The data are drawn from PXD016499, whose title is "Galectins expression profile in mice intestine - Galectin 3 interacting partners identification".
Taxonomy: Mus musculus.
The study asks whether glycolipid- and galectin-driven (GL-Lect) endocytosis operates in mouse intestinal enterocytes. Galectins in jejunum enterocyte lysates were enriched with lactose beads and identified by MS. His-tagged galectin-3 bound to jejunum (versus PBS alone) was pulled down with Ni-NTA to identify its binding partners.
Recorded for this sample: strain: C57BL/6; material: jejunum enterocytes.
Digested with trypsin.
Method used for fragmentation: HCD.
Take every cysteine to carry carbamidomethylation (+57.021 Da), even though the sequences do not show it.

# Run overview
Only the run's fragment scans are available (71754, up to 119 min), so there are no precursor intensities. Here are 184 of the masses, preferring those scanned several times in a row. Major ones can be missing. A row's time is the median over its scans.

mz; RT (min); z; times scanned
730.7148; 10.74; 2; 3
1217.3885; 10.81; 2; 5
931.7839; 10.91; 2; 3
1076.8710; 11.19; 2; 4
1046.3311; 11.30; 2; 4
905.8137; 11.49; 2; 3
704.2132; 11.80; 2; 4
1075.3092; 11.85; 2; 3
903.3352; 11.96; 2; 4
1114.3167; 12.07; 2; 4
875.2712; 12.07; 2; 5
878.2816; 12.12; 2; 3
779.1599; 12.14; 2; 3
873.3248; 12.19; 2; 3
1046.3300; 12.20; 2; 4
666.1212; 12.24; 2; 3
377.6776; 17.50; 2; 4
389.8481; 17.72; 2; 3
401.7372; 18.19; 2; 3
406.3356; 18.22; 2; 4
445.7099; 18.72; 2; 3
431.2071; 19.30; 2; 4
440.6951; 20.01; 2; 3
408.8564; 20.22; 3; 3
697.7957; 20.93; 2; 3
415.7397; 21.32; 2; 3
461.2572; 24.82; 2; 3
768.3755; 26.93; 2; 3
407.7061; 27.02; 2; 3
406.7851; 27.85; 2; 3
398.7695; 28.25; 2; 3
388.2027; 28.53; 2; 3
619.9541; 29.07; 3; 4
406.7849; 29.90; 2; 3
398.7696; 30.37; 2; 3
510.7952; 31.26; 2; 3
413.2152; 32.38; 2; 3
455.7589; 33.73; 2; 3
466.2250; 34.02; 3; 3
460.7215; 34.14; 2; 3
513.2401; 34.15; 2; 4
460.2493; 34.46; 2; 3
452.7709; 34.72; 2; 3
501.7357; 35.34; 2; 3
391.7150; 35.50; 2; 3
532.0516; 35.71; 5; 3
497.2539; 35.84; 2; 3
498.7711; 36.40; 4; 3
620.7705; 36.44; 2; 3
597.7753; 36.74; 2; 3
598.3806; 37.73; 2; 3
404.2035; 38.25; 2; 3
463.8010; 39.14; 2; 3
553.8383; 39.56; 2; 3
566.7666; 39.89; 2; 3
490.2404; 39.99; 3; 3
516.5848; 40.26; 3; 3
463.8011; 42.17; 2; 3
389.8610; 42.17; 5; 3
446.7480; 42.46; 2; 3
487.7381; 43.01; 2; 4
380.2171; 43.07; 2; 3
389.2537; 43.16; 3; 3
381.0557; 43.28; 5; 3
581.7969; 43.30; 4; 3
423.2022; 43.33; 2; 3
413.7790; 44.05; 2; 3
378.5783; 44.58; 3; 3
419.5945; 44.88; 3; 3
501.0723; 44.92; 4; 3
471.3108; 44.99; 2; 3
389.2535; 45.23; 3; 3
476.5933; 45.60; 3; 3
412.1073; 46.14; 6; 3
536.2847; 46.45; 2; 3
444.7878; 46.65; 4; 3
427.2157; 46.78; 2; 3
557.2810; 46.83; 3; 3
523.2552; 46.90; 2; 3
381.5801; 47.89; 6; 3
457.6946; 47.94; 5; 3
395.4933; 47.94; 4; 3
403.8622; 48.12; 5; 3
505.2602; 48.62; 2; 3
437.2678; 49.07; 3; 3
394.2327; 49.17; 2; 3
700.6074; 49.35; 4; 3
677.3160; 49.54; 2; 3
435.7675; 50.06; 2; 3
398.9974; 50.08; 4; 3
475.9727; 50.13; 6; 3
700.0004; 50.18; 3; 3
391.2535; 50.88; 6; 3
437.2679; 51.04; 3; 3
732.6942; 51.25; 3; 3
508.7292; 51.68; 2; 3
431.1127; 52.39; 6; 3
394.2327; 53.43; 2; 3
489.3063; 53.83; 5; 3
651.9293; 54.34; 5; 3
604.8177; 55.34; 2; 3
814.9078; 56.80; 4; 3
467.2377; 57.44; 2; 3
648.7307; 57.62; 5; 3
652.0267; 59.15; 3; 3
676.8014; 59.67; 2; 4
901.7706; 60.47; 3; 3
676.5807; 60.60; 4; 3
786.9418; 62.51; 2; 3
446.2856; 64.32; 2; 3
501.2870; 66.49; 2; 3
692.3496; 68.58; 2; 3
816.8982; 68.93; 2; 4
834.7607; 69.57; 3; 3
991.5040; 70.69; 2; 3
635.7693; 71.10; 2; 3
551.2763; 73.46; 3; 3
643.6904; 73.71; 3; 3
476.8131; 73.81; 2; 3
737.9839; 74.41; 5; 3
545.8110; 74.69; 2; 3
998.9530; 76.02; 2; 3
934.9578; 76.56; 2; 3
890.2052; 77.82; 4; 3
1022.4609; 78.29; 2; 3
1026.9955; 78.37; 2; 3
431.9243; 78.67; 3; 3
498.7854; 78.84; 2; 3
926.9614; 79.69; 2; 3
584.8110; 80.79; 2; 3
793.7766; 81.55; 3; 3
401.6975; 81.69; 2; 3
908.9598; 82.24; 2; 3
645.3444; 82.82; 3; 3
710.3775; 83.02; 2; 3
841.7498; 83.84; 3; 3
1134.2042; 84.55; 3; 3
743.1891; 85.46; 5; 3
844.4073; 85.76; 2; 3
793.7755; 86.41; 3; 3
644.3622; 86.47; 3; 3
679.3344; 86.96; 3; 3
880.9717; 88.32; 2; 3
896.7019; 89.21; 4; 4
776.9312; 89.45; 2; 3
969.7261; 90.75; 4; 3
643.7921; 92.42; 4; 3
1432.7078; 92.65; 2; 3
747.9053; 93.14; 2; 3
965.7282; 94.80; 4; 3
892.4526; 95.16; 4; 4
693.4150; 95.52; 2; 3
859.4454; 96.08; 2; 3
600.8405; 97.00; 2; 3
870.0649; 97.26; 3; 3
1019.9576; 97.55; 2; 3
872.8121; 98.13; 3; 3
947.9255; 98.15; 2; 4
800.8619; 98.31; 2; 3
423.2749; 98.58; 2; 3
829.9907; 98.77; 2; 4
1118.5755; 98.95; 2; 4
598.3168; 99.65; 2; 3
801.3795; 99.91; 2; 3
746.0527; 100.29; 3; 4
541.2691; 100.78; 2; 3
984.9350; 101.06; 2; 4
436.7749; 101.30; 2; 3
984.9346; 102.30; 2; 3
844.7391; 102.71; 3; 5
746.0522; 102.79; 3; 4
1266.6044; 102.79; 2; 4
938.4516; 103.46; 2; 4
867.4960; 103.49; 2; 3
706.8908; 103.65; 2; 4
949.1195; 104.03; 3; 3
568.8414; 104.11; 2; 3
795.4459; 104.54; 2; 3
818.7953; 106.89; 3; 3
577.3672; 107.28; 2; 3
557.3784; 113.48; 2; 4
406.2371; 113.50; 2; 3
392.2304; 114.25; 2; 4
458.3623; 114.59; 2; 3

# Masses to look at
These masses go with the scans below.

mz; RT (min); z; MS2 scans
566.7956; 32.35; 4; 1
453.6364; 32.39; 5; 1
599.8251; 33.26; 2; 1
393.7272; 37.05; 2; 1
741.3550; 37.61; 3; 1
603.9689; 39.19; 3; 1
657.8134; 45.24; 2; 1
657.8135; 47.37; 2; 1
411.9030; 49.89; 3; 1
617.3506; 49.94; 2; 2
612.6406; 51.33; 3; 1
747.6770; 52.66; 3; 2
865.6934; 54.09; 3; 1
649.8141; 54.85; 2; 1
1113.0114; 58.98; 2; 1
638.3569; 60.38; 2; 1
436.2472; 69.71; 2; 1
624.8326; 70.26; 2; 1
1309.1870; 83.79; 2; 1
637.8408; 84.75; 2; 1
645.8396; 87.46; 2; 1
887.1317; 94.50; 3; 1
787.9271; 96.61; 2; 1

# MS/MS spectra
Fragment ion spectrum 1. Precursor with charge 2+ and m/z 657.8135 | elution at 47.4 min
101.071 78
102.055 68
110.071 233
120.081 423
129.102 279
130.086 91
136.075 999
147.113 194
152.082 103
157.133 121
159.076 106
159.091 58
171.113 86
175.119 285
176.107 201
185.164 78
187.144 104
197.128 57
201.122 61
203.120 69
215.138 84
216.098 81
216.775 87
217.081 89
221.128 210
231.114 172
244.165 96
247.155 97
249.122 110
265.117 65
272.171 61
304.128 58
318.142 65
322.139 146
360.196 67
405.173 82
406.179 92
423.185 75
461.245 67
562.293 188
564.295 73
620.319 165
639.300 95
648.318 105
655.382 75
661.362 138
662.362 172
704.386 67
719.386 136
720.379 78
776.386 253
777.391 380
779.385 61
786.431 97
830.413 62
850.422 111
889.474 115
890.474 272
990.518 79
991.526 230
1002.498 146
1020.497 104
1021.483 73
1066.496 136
Proposed peptide: FTSEMVM[+15.9949]VQAR
Confidence in the match: 0.99
Labelled peaks: {"175.119": "y1", "620.319": "y5", "719.386": "y6", "360.196": "y6^2+", "850.422": "y7", "1066.496": "y9", "249.122": "b2", "655.382": "y6-CH4SO", "786.431": "y7-CH4SO", "1002.498": "y9-CH4SO", "231.114": "b2-H2O", "318.142": "b3-H2O", "221.128": "a2", "101.071": "immonium Q", "102.055": "immonium E", "120.081": "immonium F"}

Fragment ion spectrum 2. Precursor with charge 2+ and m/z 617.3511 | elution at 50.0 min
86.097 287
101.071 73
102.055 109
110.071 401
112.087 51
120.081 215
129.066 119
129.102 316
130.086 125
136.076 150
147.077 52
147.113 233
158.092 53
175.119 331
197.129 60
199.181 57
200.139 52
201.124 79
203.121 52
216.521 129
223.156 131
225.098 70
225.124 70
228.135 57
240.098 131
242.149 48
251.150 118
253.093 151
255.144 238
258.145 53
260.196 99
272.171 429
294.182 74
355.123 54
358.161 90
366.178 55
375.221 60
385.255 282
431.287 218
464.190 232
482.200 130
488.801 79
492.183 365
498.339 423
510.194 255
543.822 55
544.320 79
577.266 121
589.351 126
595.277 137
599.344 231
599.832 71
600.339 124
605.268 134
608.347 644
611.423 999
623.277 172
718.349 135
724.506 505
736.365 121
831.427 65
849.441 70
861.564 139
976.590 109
Proposed peptide: EQDHIIIIPR
Confidence in the match: 0.99
Labelled peaks: {"175.119": "y1", "272.171": "y2", "385.255": "y3", "498.339": "y4", "611.423": "y5", "724.506": "y6", "861.564": "y7", "431.287": "y7^2+", "976.590": "y8", "488.801": "y8^2+", "510.194": "b4", "623.277": "b5", "736.365": "b6", "849.441": "b7", "158.092": "y1-NH3", "255.144": "y2-NH3", "543.822": "y9-H2O^2+", "544.320": "y9-NH3^2+", "240.098": "b2-H2O", "355.123": "b3-H2O", "492.183": "b4-H2O", "605.268": "b5-H2O", "718.349": "b6-H2O", "831.427": "b7-H2O", "102.055": "a1", "482.200": "a4", "608.347": "precursor-H2O^2+", "223.156": "int HI-CO", "225.098": "int DH-CO", "251.150": "int HI", "253.093": "int DH", "366.178": "int DHI", "86.097": "immonium L/I", "101.071": "immonium Q", "110.071": "immonium H", "112.087": "immonium R-NH3"}

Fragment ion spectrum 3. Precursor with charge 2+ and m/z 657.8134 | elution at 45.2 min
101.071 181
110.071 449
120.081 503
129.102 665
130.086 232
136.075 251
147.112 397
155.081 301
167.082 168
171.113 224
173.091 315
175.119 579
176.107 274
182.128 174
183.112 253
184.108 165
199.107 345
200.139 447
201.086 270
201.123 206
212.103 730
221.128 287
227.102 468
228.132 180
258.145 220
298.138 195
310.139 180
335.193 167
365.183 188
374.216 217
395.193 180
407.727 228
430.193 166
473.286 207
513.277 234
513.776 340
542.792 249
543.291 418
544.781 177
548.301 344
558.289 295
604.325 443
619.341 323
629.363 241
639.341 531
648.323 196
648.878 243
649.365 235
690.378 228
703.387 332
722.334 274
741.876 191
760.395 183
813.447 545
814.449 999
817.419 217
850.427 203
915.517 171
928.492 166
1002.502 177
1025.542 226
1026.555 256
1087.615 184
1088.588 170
Proposed peptide: FTSEM[+15.9949]VMVQAR
Confidence in the match: 0.90
Labelled peaks: {"175.119": "y1", "374.216": "y3", "473.286": "y4", "604.325": "y5", "703.387": "y6", "850.427": "y7", "1002.502": "y9-CH4SO", "221.128": "a2", "101.071": "immonium Q", "120.081": "immonium F"}

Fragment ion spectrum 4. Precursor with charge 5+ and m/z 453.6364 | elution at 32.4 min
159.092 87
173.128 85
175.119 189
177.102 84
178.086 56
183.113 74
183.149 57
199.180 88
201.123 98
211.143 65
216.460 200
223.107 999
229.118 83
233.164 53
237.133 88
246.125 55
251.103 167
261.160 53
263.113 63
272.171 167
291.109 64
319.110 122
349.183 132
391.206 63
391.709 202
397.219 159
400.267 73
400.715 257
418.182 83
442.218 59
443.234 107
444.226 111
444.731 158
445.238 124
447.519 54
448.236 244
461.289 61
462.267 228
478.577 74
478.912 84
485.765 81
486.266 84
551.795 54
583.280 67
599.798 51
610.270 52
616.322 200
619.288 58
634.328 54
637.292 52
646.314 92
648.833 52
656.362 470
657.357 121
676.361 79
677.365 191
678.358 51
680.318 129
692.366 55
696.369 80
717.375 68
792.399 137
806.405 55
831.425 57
Proposed peptide: [+42.0106]-EHGPVGLVHVGAHTNTTDKPR
Confidence in the match: 0.35
Other possibilities: other, 0.65
Labelled peaks: {"175.119": "y1", "272.171": "y2", "400.267": "y3", "717.375": "y6", "648.833": "y12^2+", "619.288": "b6", "831.425": "b8", "478.577": "b14^3+", "291.109": "b2-H2O", "478.912": "b14^3+ isotope"}

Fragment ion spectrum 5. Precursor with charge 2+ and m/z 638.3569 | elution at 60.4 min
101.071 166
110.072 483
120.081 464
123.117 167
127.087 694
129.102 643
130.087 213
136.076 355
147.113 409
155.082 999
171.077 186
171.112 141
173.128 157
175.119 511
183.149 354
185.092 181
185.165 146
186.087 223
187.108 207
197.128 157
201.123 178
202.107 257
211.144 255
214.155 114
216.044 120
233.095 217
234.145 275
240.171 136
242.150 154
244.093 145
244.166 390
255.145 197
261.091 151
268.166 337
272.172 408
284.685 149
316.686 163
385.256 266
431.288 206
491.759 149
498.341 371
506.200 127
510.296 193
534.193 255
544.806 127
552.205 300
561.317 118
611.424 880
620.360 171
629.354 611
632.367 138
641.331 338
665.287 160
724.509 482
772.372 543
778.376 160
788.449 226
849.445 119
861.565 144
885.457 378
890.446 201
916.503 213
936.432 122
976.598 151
Against scan 2, this peptide measures about 42.01 Da heavier. Recurring here: that scan's y2, y3, y4, y5, y6, y7, y7^2+ and y8. Moved by the same mass: scan 2's b4 to 552.205, b5 to 665.287, b6 to 778.376.
Proposed peptide: [+42.0106]-EQDHIIIIPR
Confidence in the match: 0.75
Other possibilities: other, 0.25
Labelled peaks: {"175.119": "y1", "272.172": "y2", "385.256": "y3", "498.341": "y4", "611.424": "y5", "724.509": "y6", "861.565": "y7", "431.288": "y7^2+", "976.598": "y8", "552.205": "b4", "665.287": "b5", "778.376": "b6", "255.145": "y2-NH3", "534.193": "b4-H2O", "629.354": "precursor-H2O^2+", "101.071": "immonium Q", "110.072": "immonium H"}

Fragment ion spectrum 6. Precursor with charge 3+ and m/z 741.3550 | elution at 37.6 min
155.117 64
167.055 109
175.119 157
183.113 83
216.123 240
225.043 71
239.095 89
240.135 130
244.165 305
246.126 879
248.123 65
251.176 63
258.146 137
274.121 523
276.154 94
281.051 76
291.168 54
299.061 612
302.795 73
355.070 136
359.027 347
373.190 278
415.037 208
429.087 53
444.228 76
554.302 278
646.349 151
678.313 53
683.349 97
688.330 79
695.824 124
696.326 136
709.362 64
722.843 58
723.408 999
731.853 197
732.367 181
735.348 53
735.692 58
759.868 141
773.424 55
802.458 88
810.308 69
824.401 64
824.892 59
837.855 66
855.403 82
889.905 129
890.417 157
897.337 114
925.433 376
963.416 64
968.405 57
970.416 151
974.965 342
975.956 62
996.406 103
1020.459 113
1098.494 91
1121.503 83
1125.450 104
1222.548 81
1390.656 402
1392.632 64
Proposed peptide: CLVAMEKPATTGSDDVRDEK
Confidence in the match: 0.99
Labelled peaks: {"276.154": "y2", "646.349": "y5", "1020.459": "y9", "1121.503": "y10", "1222.548": "y11", "1390.656": "y13", "695.824": "y13^2+", "759.868": "y14^2+", "824.401": "y15^2+", "889.905": "y16^2+", "925.433": "y17^2+", "974.965": "y18^2+", "274.121": "b2", "373.190": "b3", "444.228": "b4", "258.146": "y2-H2O", "246.126": "a2", "735.348": "precursor-H2O^3+", "696.326": "y13^2+ isotope"}

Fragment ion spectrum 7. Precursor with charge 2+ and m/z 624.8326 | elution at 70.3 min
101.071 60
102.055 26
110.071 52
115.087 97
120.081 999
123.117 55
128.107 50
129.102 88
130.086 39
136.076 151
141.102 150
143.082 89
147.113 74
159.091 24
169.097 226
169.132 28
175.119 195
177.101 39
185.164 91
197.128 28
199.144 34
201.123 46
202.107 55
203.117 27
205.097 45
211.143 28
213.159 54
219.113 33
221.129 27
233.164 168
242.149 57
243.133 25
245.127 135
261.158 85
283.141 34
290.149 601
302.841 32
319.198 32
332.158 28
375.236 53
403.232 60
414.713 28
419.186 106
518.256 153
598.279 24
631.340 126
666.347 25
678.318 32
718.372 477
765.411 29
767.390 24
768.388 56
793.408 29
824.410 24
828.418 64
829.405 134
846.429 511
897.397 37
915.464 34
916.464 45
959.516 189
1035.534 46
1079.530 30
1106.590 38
Proposed peptide: AAFLQSLVEDR
Confidence in the match: 0.99
Labelled peaks: {"175.119": "y1", "419.186": "y3", "518.256": "y4", "631.340": "y5", "718.372": "y6", "846.429": "y7", "1106.590": "y9", "143.082": "b2", "290.149": "b3", "403.232": "b4", "959.516": "b9", "828.418": "y7-H2O", "829.405": "y7-NH3", "414.713": "y7-H2O^2+", "115.087": "a2", "375.236": "a4", "185.164": "int LV-CO", "201.123": "int SL", "213.159": "int LV", "219.113": "int AF", "233.164": "int FL-CO", "242.149": "int LQ", "261.158": "int FL", "101.071": "immonium Q", "102.055": "immonium E", "120.081": "immonium F"}

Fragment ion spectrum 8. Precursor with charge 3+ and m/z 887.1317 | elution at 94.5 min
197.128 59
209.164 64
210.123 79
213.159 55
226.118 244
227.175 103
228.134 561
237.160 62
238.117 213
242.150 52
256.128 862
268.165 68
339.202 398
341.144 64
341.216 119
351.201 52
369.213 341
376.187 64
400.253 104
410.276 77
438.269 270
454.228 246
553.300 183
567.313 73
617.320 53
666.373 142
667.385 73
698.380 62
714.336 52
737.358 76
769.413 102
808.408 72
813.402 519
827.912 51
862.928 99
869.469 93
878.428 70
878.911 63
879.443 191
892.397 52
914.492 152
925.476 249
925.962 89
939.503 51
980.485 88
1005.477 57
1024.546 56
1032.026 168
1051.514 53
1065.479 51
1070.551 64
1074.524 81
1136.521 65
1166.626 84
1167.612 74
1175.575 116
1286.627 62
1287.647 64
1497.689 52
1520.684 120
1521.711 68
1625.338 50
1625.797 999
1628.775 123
Proposed peptide: [+42.0106]-NVLLDPQLVPGGGASEMAVAHALTEK
Confidence in the match: 0.35
Other possibilities: other, 0.65
Labelled peaks: {"698.380": "y6", "769.413": "y7", "939.503": "y9", "1070.551": "y10", "1286.627": "y12", "1625.797": "y17", "813.402": "y17^2+", "862.928": "y18^2+", "1032.026": "y21^2+", "256.128": "b2", "369.213": "b3", "238.117": "b2-H2O", "351.201": "b3-H2O", "228.134": "a2", "341.216": "a3", "197.128": "int VP", "213.159": "int VL", "226.118": "int PQ", "227.175": "int LL", "242.150": "int QL", "339.202": "int PQL", "341.144": "int DPQ", "438.269": "int PQLV", "454.228": "int LDPQ"}

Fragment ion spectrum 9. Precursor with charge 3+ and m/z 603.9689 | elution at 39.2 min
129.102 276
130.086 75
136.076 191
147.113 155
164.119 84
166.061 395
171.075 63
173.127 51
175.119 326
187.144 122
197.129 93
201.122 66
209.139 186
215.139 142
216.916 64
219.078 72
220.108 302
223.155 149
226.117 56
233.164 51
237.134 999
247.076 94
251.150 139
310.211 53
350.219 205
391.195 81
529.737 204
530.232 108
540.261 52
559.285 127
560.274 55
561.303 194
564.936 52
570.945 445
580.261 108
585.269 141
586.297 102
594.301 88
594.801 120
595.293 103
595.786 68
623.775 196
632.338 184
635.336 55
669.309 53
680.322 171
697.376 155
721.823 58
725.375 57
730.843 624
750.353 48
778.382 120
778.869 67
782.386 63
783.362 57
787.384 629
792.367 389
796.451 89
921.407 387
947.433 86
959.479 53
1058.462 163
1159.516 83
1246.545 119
Proposed peptide: VHITLSTHECAGLSER
Confidence in the match: 0.99
Labelled peaks: {"175.119": "y1", "391.195": "y3", "561.303": "y5", "632.338": "y6", "792.367": "y7", "921.407": "y8", "1058.462": "y9", "529.737": "y9^2+", "1159.516": "y10", "580.261": "y10^2+", "1246.545": "y11", "623.775": "y11^2+", "680.322": "y12^2+", "730.843": "y13^2+", "787.384": "y14^2+", "570.945": "y15^3+", "237.134": "b2", "350.219": "b3", "778.382": "y14-H2O^2+", "778.869": "y14-NH3^2+", "209.139": "a2", "173.127": "int LS-CO", "187.144": "int IT-CO", "197.129": "int IT-H2O", "201.122": "int LS", "215.139": "int IT", "223.155": "int HI-CO", "251.150": "int HI"}

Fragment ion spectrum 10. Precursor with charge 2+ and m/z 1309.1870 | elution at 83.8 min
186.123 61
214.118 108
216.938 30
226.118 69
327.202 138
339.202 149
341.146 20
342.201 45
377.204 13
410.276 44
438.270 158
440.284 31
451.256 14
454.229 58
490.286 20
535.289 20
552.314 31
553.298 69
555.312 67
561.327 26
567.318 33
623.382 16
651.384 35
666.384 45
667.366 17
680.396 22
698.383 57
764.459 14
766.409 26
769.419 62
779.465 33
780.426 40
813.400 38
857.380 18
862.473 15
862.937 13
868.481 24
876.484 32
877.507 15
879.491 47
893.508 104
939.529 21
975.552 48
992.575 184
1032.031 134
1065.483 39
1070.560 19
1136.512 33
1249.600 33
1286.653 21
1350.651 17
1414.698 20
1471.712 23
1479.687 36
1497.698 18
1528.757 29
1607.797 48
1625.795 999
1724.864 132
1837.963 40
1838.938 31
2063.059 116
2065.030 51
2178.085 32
Proposed peptide: NVLLDPQLVPGGGASEMAVAHALTEK
Confidence in the match: 0.99
Labelled peaks: {"377.204": "y3", "490.286": "y4", "561.327": "y5", "698.383": "y6", "769.419": "y7", "868.481": "y8", "939.529": "y9", "1070.560": "y10", "1414.698": "y14", "1471.712": "y15", "1625.795": "y17", "813.400": "y17^2+", "1724.864": "y18", "862.937": "y18^2+", "1837.963": "y19", "2063.059": "y21", "1032.031": "y21^2+", "2178.085": "y22", "214.118": "b2", "327.202": "b3", "440.284": "b4", "555.312": "b5", "780.426": "b7", "893.508": "b8", "992.575": "b9", "1607.797": "y17-H2O", "876.484": "b8-NH3", "975.552": "b9-NH3", "186.123": "a2", "226.118": "int PQ", "339.202": "int PQL", "341.146": "int DPQ", "342.201": "int LLD", "438.270": "int PQLV", "454.229": "int LDPQ"}

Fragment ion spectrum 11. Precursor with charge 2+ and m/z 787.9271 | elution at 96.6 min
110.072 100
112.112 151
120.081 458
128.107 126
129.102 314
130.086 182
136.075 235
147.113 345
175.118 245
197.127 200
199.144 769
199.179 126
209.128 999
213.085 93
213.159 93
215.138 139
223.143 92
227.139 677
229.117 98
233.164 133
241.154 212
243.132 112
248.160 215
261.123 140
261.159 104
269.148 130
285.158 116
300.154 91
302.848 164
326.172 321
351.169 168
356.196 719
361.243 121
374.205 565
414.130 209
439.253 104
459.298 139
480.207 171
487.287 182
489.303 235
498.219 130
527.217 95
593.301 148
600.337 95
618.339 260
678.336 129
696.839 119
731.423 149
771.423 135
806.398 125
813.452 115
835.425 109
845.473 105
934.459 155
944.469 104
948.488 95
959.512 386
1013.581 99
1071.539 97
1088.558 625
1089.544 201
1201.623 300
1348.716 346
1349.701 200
Proposed peptide: [+26.0157]-ISFLENNLEQLTK
Confidence in the match: 0.90
Labelled peaks: {"147.113": "y1", "248.160": "y2", "361.243": "y3", "489.303": "y4", "618.339": "y5", "731.423": "y6", "845.473": "y7", "959.512": "y8", "1088.558": "y9", "1201.623": "y10", "1348.716": "y11", "227.139": "b2", "374.205": "b3", "487.287": "b4", "129.102": "y1-H2O", "130.086": "y1-NH3", "600.337": "y5-H2O", "1071.539": "y9-NH3", "209.128": "b2-H2O", "356.196": "b3-H2O", "112.112": "a1", "199.144": "a2", "459.298": "a4", "197.127": "int LT-H2O", "215.138": "int LT", "233.164": "int FL-CO", "243.132": "int LE", "261.159": "int FL", "120.081": "immonium F"}

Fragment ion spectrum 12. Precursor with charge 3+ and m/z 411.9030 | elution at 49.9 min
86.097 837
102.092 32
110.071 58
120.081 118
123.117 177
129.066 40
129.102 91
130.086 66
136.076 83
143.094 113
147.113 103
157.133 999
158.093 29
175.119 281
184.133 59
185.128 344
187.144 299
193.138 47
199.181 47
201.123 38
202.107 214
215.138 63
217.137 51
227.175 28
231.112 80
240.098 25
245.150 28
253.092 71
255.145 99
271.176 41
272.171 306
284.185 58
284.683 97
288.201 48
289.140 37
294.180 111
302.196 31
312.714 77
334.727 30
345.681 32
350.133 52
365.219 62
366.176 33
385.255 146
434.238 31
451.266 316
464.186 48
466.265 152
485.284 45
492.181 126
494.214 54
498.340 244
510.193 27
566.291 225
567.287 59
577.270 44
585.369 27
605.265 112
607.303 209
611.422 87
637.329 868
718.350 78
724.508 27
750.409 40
The same neutral mass as scan 2, at another charge and at about the same time. The peaks in common include that scan's b4, y1, y2, y3, y4, y5 and y6.
Proposed peptide: EQDHIIIIPR
Confidence in the match: 0.99
Labelled peaks: {"175.119": "y1", "272.171": "y2", "385.255": "y3", "498.340": "y4", "611.422": "y5", "724.508": "y6", "510.193": "b4", "158.093": "y1-NH3", "255.145": "y2-NH3", "240.098": "b2-H2O", "492.181": "b4-H2O", "605.265": "b5-H2O", "718.350": "b6-H2O", "366.176": "int DHI", "86.097": "immonium L/I", "110.071": "immonium H"}

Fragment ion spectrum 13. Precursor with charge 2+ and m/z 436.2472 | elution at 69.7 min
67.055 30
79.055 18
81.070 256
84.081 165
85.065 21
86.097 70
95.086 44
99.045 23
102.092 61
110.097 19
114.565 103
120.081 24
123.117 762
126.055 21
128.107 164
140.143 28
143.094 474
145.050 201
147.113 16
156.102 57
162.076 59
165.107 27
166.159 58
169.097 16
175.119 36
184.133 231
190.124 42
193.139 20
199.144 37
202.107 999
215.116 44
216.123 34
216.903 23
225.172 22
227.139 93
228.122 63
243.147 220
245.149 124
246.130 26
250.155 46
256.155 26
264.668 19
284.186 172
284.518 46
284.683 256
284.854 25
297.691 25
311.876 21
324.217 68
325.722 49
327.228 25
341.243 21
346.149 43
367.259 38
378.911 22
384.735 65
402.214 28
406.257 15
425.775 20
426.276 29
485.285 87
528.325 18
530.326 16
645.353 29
Proposed peptide: [+42.0106]-LADLIER
Confidence in the match: 0.25
Other possibilities: other, 0.75
Labelled peaks: {"175.119": "y1", "530.326": "y4", "645.353": "y5", "156.102": "b1", "227.139": "b2", "128.107": "a1", "199.144": "a2", "86.097": "immonium L/I"}

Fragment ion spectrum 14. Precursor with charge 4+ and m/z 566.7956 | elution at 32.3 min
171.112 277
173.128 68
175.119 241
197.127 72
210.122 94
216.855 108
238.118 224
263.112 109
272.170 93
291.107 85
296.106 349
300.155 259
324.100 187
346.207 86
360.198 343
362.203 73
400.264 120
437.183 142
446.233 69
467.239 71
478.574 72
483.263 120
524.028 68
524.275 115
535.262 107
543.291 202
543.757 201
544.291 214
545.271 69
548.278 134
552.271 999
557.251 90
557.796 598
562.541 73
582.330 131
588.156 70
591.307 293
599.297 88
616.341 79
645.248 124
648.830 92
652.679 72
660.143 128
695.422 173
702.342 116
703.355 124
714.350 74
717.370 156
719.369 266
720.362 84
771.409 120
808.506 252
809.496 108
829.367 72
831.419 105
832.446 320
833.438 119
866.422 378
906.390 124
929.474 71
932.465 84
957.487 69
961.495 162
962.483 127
Proposed peptide: [+42.0106]-EHGPVGLVHVGAHTNTTDKPR
Confidence in the match: 0.30
Other possibilities: other, 0.70
Labelled peaks: {"175.119": "y1", "272.170": "y2", "400.264": "y3", "616.341": "y5", "831.419": "y7", "932.465": "y8", "535.262": "y9^2+", "599.297": "y11^2+", "648.830": "y12^2+", "652.679": "y19^3+", "524.028": "y20^4+", "717.370": "b14^2+", "478.574": "b14^3+", "300.155": "y5-NH3^2+", "291.107": "b2-H2O", "714.350": "b7-H2O", "866.422": "b17-H2O^2+", "562.541": "precursor-NH3^4+", "524.275": "y20^4+ isotope"}

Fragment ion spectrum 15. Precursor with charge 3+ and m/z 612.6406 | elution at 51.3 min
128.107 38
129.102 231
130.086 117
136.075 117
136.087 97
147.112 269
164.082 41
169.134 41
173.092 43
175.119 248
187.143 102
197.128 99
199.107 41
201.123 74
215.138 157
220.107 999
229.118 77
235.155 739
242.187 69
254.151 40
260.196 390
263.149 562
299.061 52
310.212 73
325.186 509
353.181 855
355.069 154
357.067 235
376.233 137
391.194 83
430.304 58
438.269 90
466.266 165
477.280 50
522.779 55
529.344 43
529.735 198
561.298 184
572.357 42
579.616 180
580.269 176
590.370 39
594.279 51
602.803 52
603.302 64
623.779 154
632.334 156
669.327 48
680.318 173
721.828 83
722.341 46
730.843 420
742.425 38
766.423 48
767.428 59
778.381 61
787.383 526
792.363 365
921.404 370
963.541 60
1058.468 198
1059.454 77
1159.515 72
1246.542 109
Compared with scan 9, this peptide measures about 26.02 Da heavier. Recurring here: scan 9's y9, y9^2+, y10, y11, y11^2+, y12^2+, y13^2+ and y14^2+. Moved by the same mass: scan 9's b2 to 263.149, b3 to 376.233.
Proposed peptide: [+26.0157]-VHITLSTHECAGLSER
Confidence in the match: 0.80
Other possibilities: other, 0.20
Labelled peaks: {"175.119": "y1", "391.194": "y3", "561.298": "y5", "632.334": "y6", "792.363": "y7", "921.404": "y8", "1058.468": "y9", "529.735": "y9^2+", "1159.515": "y10", "1246.542": "y11", "623.779": "y11^2+", "680.318": "y12^2+", "730.843": "y13^2+", "787.383": "y14^2+", "263.149": "b2", "376.233": "b3", "477.280": "b4", "590.370": "b5", "522.779": "b9^2+", "721.828": "y13-H2O^2+", "778.381": "y14-H2O^2+", "572.357": "b5-H2O", "235.155": "a2", "187.143": "int IT-CO", "197.128": "int IT-H2O", "201.123": "int LS", "215.138": "int IT"}

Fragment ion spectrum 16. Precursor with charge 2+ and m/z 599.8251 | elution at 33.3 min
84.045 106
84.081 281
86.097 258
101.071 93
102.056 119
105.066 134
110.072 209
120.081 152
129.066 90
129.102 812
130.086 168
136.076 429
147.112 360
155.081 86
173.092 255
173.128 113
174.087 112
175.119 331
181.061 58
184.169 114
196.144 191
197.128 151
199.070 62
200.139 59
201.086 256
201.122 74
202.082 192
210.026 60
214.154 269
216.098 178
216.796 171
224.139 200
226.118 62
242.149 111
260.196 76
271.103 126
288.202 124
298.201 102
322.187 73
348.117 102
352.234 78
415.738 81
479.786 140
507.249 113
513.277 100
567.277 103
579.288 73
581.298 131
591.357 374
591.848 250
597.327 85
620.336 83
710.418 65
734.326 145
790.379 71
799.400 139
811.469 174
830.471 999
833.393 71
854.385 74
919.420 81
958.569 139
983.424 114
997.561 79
Proposed peptide: NSSVTLAEHLK
Confidence in the match: 0.99
Labelled peaks: {"147.112": "y1", "260.196": "y2", "597.327": "y5", "710.418": "y6", "811.469": "y7", "997.561": "y9", "202.082": "b2", "129.102": "y1-H2O", "130.086": "y1-NH3", "271.103": "b3-H2O", "174.087": "a2", "84.045": "immonium E-H2O", "84.081": "immonium K-NH3", "86.097": "immonium L/I", "102.056": "immonium E", "110.072": "immonium H"}

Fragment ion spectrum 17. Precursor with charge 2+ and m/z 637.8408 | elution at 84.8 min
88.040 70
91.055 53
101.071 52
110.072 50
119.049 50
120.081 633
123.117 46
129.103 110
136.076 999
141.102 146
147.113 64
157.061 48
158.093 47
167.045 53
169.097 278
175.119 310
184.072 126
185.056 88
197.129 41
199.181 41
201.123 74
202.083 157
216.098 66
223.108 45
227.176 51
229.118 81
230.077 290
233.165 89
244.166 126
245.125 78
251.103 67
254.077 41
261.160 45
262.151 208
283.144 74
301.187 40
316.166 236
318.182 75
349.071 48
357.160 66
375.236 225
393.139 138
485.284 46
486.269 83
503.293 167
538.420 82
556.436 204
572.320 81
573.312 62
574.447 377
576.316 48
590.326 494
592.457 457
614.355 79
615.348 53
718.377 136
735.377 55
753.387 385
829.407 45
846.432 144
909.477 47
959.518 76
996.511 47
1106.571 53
Compared with scan 7, the neutral mass is about 26.02 Da heavier. Recurring here: scan 7's y1, y6 and y7. Moved by the same mass: scan 7's b2 to 169.097, b3 to 316.166.
Proposed peptide: [+26.0157]-AAFLQSLVEDR
Confidence in the match: 0.75
Other possibilities: other, 0.25
Labelled peaks: {"175.119": "y1", "718.377": "y6", "846.432": "y7", "959.518": "y8", "169.097": "b2", "316.166": "b3", "158.093": "y1-NH3", "829.407": "y7-NH3", "141.102": "a2", "88.040": "immonium D", "101.071": "immonium Q", "120.081": "immonium F"}

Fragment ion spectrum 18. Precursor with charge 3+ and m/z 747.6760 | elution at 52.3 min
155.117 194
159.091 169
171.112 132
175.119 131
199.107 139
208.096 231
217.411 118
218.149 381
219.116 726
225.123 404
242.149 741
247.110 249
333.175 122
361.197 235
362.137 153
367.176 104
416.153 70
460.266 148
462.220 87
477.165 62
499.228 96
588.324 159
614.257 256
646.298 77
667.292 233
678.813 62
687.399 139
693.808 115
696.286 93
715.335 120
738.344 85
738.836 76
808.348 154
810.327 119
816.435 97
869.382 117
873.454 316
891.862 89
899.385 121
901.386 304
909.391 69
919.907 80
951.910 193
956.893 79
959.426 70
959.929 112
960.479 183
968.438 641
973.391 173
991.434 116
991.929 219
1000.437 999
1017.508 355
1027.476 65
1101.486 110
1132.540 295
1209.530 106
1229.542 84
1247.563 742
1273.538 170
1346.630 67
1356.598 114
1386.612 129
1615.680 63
Proposed peptide: LQPTWNDLGDKYNSM[+15.9949]EDAK
Confidence in the match: 0.99
Labelled peaks: {"218.149": "y2", "333.175": "y3", "462.220": "y4", "696.286": "y6", "810.327": "y7", "973.391": "y8", "1101.486": "y9", "1273.538": "y11", "1386.612": "y12", "693.808": "y12^2+", "1615.680": "y14", "808.348": "y14^2+", "901.386": "y15^2+", "951.910": "y16^2+", "1000.437": "y17^2+", "667.292": "y17^3+", "242.149": "b2", "909.391": "y8-CH4SO", "1209.530": "y11-CH4SO", "869.382": "y15-CH4SO^2+", "919.907": "y16-CH4SO^2+", "968.438": "y17-CH4SO^2+", "991.434": "y17-H2O^2+", "991.929": "y17-NH3^2+", "225.123": "b2-NH3", "416.153": "int WND", "499.228": "int PTWN", "614.257": "int PTWND", "159.091": "immonium W"}
Likely also present: M[+15.9949]VDDGSGEVQVWR, 2+, precursor 747.34. Ions: y1 175.119, b2 247.110, y2 361.197, b3 362.137, y3 460.266, b4 477.165, y4 588.324, y6 816.435, y7 873.454, y9 1017.508, y10 1132.540, y11 1247.563, y12 1346.630

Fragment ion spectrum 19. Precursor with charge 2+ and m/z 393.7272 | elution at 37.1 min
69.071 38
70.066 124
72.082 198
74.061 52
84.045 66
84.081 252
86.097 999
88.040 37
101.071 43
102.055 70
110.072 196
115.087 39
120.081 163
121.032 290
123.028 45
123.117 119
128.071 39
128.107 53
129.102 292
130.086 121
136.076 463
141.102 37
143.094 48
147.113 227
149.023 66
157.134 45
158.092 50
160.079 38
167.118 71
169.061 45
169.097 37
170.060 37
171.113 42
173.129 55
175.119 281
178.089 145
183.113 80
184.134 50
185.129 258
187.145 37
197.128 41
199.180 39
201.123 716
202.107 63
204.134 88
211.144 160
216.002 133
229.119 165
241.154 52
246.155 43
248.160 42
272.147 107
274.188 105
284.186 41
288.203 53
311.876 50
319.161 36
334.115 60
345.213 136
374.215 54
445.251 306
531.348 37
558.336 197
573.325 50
Proposed peptide: DLIAQAR
Confidence in the match: 0.15
Other possibilities: [+26.0157]-TTGINVR, 0.15; VEIAQAR, 0.05; other, 0.65
The evidence is split between these peptides.
Labelled peaks, assuming the first: {"175.119": "y1", "246.155": "y2", "374.215": "y3", "445.251": "y4", "558.336": "y5", "229.119": "b2", "158.092": "y1-NH3", "88.040": "a1", "201.123": "a2", "84.045": "immonium Q-NH3", "86.097": "immonium L/I", "101.071": "immonium Q"}

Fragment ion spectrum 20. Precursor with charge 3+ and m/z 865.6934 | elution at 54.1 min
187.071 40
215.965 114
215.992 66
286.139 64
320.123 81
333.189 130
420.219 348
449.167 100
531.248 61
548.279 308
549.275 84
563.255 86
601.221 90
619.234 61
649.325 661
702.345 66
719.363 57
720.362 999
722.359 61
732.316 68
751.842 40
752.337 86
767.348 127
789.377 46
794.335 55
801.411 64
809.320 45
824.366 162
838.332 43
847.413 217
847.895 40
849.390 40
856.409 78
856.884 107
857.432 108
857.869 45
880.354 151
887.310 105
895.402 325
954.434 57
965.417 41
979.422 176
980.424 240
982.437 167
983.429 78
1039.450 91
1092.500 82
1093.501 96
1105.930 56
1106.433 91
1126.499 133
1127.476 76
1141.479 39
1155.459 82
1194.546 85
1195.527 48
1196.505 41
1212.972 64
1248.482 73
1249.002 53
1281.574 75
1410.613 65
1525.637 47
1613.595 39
Proposed peptide: no confident match

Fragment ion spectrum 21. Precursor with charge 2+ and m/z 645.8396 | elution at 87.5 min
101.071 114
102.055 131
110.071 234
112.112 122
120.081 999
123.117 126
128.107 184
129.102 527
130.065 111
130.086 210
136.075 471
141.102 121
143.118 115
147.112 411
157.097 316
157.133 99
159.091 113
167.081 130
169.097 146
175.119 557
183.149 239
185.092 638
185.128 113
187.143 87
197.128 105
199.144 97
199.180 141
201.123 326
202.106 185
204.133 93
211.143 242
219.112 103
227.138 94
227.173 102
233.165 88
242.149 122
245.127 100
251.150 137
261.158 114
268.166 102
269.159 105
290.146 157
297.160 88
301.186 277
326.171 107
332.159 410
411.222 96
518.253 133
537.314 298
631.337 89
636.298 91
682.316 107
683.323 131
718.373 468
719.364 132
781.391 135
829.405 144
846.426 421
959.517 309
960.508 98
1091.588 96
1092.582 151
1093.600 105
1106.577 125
Relative to scan 7, the neutral mass is about 42.01 Da heavier. Shared peaks include that scan's y1, y4, y5, y6, y7 and y9. Shifted by that mass: that scan's b2 to 185.092, b3 to 332.159.
Proposed peptide: [+42.0106]-AAFLQSLVEDR
Confidence in the match: 0.80
Other possibilities: other, 0.20
Labelled peaks: {"175.119": "y1", "290.146": "y2", "518.253": "y4", "631.337": "y5", "718.373": "y6", "846.426": "y7", "959.517": "y8", "1106.577": "y9", "185.092": "b2", "332.159": "b3", "829.405": "y7-NH3", "167.081": "b2-H2O", "157.097": "a2", "101.071": "immonium Q", "102.055": "immonium E", "120.081": "immonium F"}

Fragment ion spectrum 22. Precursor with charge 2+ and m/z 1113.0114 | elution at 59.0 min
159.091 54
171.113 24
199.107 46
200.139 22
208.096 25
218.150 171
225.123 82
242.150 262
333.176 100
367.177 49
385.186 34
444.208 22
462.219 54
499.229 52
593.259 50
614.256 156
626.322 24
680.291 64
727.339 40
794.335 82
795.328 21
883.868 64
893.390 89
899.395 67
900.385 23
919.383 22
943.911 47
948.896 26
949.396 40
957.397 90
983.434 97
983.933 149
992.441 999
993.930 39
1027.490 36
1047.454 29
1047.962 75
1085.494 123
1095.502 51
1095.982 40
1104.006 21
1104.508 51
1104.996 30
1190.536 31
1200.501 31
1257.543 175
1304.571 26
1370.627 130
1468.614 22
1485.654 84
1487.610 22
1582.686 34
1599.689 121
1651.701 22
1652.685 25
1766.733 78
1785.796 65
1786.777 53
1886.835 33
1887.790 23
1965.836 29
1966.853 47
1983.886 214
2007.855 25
Against scan 18, the neutral mass is about 16.00 Da lighter. Shared peaks include scan 18's b2, y2, y3 and y4. Shifted by that mass: that scan's y6 to 680.291, y7 to 794.335, y8 to 957.397, y9 to 1085.494, y11 to 1257.543.
Proposed peptide: LQPTWNDLGDKYNSMEDAK
Confidence in the match: 0.99
Labelled peaks: {"218.150": "y2", "333.176": "y3", "462.219": "y4", "593.259": "y5", "680.291": "y6", "794.335": "y7", "957.397": "y8", "1085.494": "y9", "1257.543": "y11", "1370.627": "y12", "1485.654": "y13", "1599.689": "y14", "893.390": "y15^2+", "1886.835": "y16", "943.911": "y16^2+", "1983.886": "y17", "992.441": "y17^2+", "242.150": "b2", "626.322": "b5", "2007.855": "b17", "200.139": "y2-H2O", "444.208": "y4-H2O", "1468.614": "y13-NH3", "1582.686": "y14-NH3", "1966.853": "y17-NH3", "983.434": "y17-H2O^2+", "983.933": "y17-NH3^2+", "1047.454": "y18-H2O^2+", "1047.962": "y18-NH3^2+", "225.123": "b2-NH3", "1104.006": "precursor-H2O^2+", "1104.508": "precursor-NH3^2+", "171.113": "int LG", "199.107": "int PT", "367.177": "int PTW-H2O", "385.186": "int PTW", "499.229": "int PTWN", "614.256": "int PTWND", "727.339": "int PTWNDL", "159.091": "immonium W"}

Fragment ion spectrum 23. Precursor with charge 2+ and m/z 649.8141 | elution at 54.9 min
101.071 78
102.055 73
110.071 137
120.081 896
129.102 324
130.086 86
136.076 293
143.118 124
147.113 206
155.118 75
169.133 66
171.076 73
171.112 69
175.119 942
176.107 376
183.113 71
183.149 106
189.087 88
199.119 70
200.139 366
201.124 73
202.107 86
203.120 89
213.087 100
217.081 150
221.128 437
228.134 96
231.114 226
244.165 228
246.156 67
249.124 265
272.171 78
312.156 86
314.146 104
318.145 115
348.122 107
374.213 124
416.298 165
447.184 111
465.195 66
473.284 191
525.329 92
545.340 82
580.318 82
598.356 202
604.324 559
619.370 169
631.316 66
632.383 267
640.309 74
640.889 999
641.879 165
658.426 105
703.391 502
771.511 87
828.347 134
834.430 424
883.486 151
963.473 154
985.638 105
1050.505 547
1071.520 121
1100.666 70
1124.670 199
Compared with scan 3, this peptide measures about 16.00 Da lighter. Shared peaks include scan 3's y1, y3, y4, y5 and y6. Shifted by that mass: scan 3's y7 to 834.430.
Proposed peptide: FTSEMVMVQAR
Confidence in the match: 0.99
Labelled peaks: {"175.119": "y1", "246.156": "y2", "374.213": "y3", "473.284": "y4", "604.324": "y5", "703.391": "y6", "834.430": "y7", "963.473": "y8", "1050.505": "y9", "249.124": "b2", "465.195": "b4", "231.114": "b2-H2O", "318.145": "b3-H2O", "447.184": "b4-H2O", "221.128": "a2", "171.076": "int TS-H2O", "189.087": "int TS", "200.139": "int VQ-CO", "217.081": "int SE", "228.134": "int VQ", "348.122": "int SEM", "101.071": "immonium Q", "102.055": "immonium E", "120.081": "immonium F"}

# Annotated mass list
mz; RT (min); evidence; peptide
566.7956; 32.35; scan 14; [+42.0106]-EHGPVGLVHVGAHTNTTDKPR (only a guess)
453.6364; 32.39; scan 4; [+42.0106]-EHGPVGLVHVGAHTNTTDKPR (only a guess)
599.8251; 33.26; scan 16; NSSVTLAEHLK
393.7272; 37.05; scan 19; DLIAQAR (only a guess)
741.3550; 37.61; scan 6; CLVAMEKPATTGSDDVRDEK
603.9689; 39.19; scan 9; VHITLSTHECAGLSER
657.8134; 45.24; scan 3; FTSEM[+15.9949]VMVQAR
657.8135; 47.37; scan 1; FTSEMVM[+15.9949]VQAR
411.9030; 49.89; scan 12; EQDHIIIIPR
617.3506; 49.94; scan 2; EQDHIIIIPR
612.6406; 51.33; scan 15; [+26.0157]-VHITLSTHECAGLSER (uncertain)
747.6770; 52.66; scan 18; LQPTWNDLGDKYNSM[+15.9949]EDAK
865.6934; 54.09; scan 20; unknown
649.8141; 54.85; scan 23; FTSEMVMVQAR
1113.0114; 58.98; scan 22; LQPTWNDLGDKYNSMEDAK
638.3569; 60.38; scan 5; [+42.0106]-EQDHIIIIPR (uncertain)
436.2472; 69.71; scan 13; [+42.0106]-LADLIER (only a guess)
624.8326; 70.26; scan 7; AAFLQSLVEDR
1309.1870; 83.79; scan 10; NVLLDPQLVPGGGASEMAVAHALTEK
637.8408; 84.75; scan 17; [+26.0157]-AAFLQSLVEDR (uncertain)
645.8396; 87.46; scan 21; [+42.0106]-AAFLQSLVEDR (uncertain)
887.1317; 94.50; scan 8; [+42.0106]-NVLLDPQLVPGGGASEMAVAHALTEK (only a guess)
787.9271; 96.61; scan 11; [+26.0157]-ISFLENNLEQLTK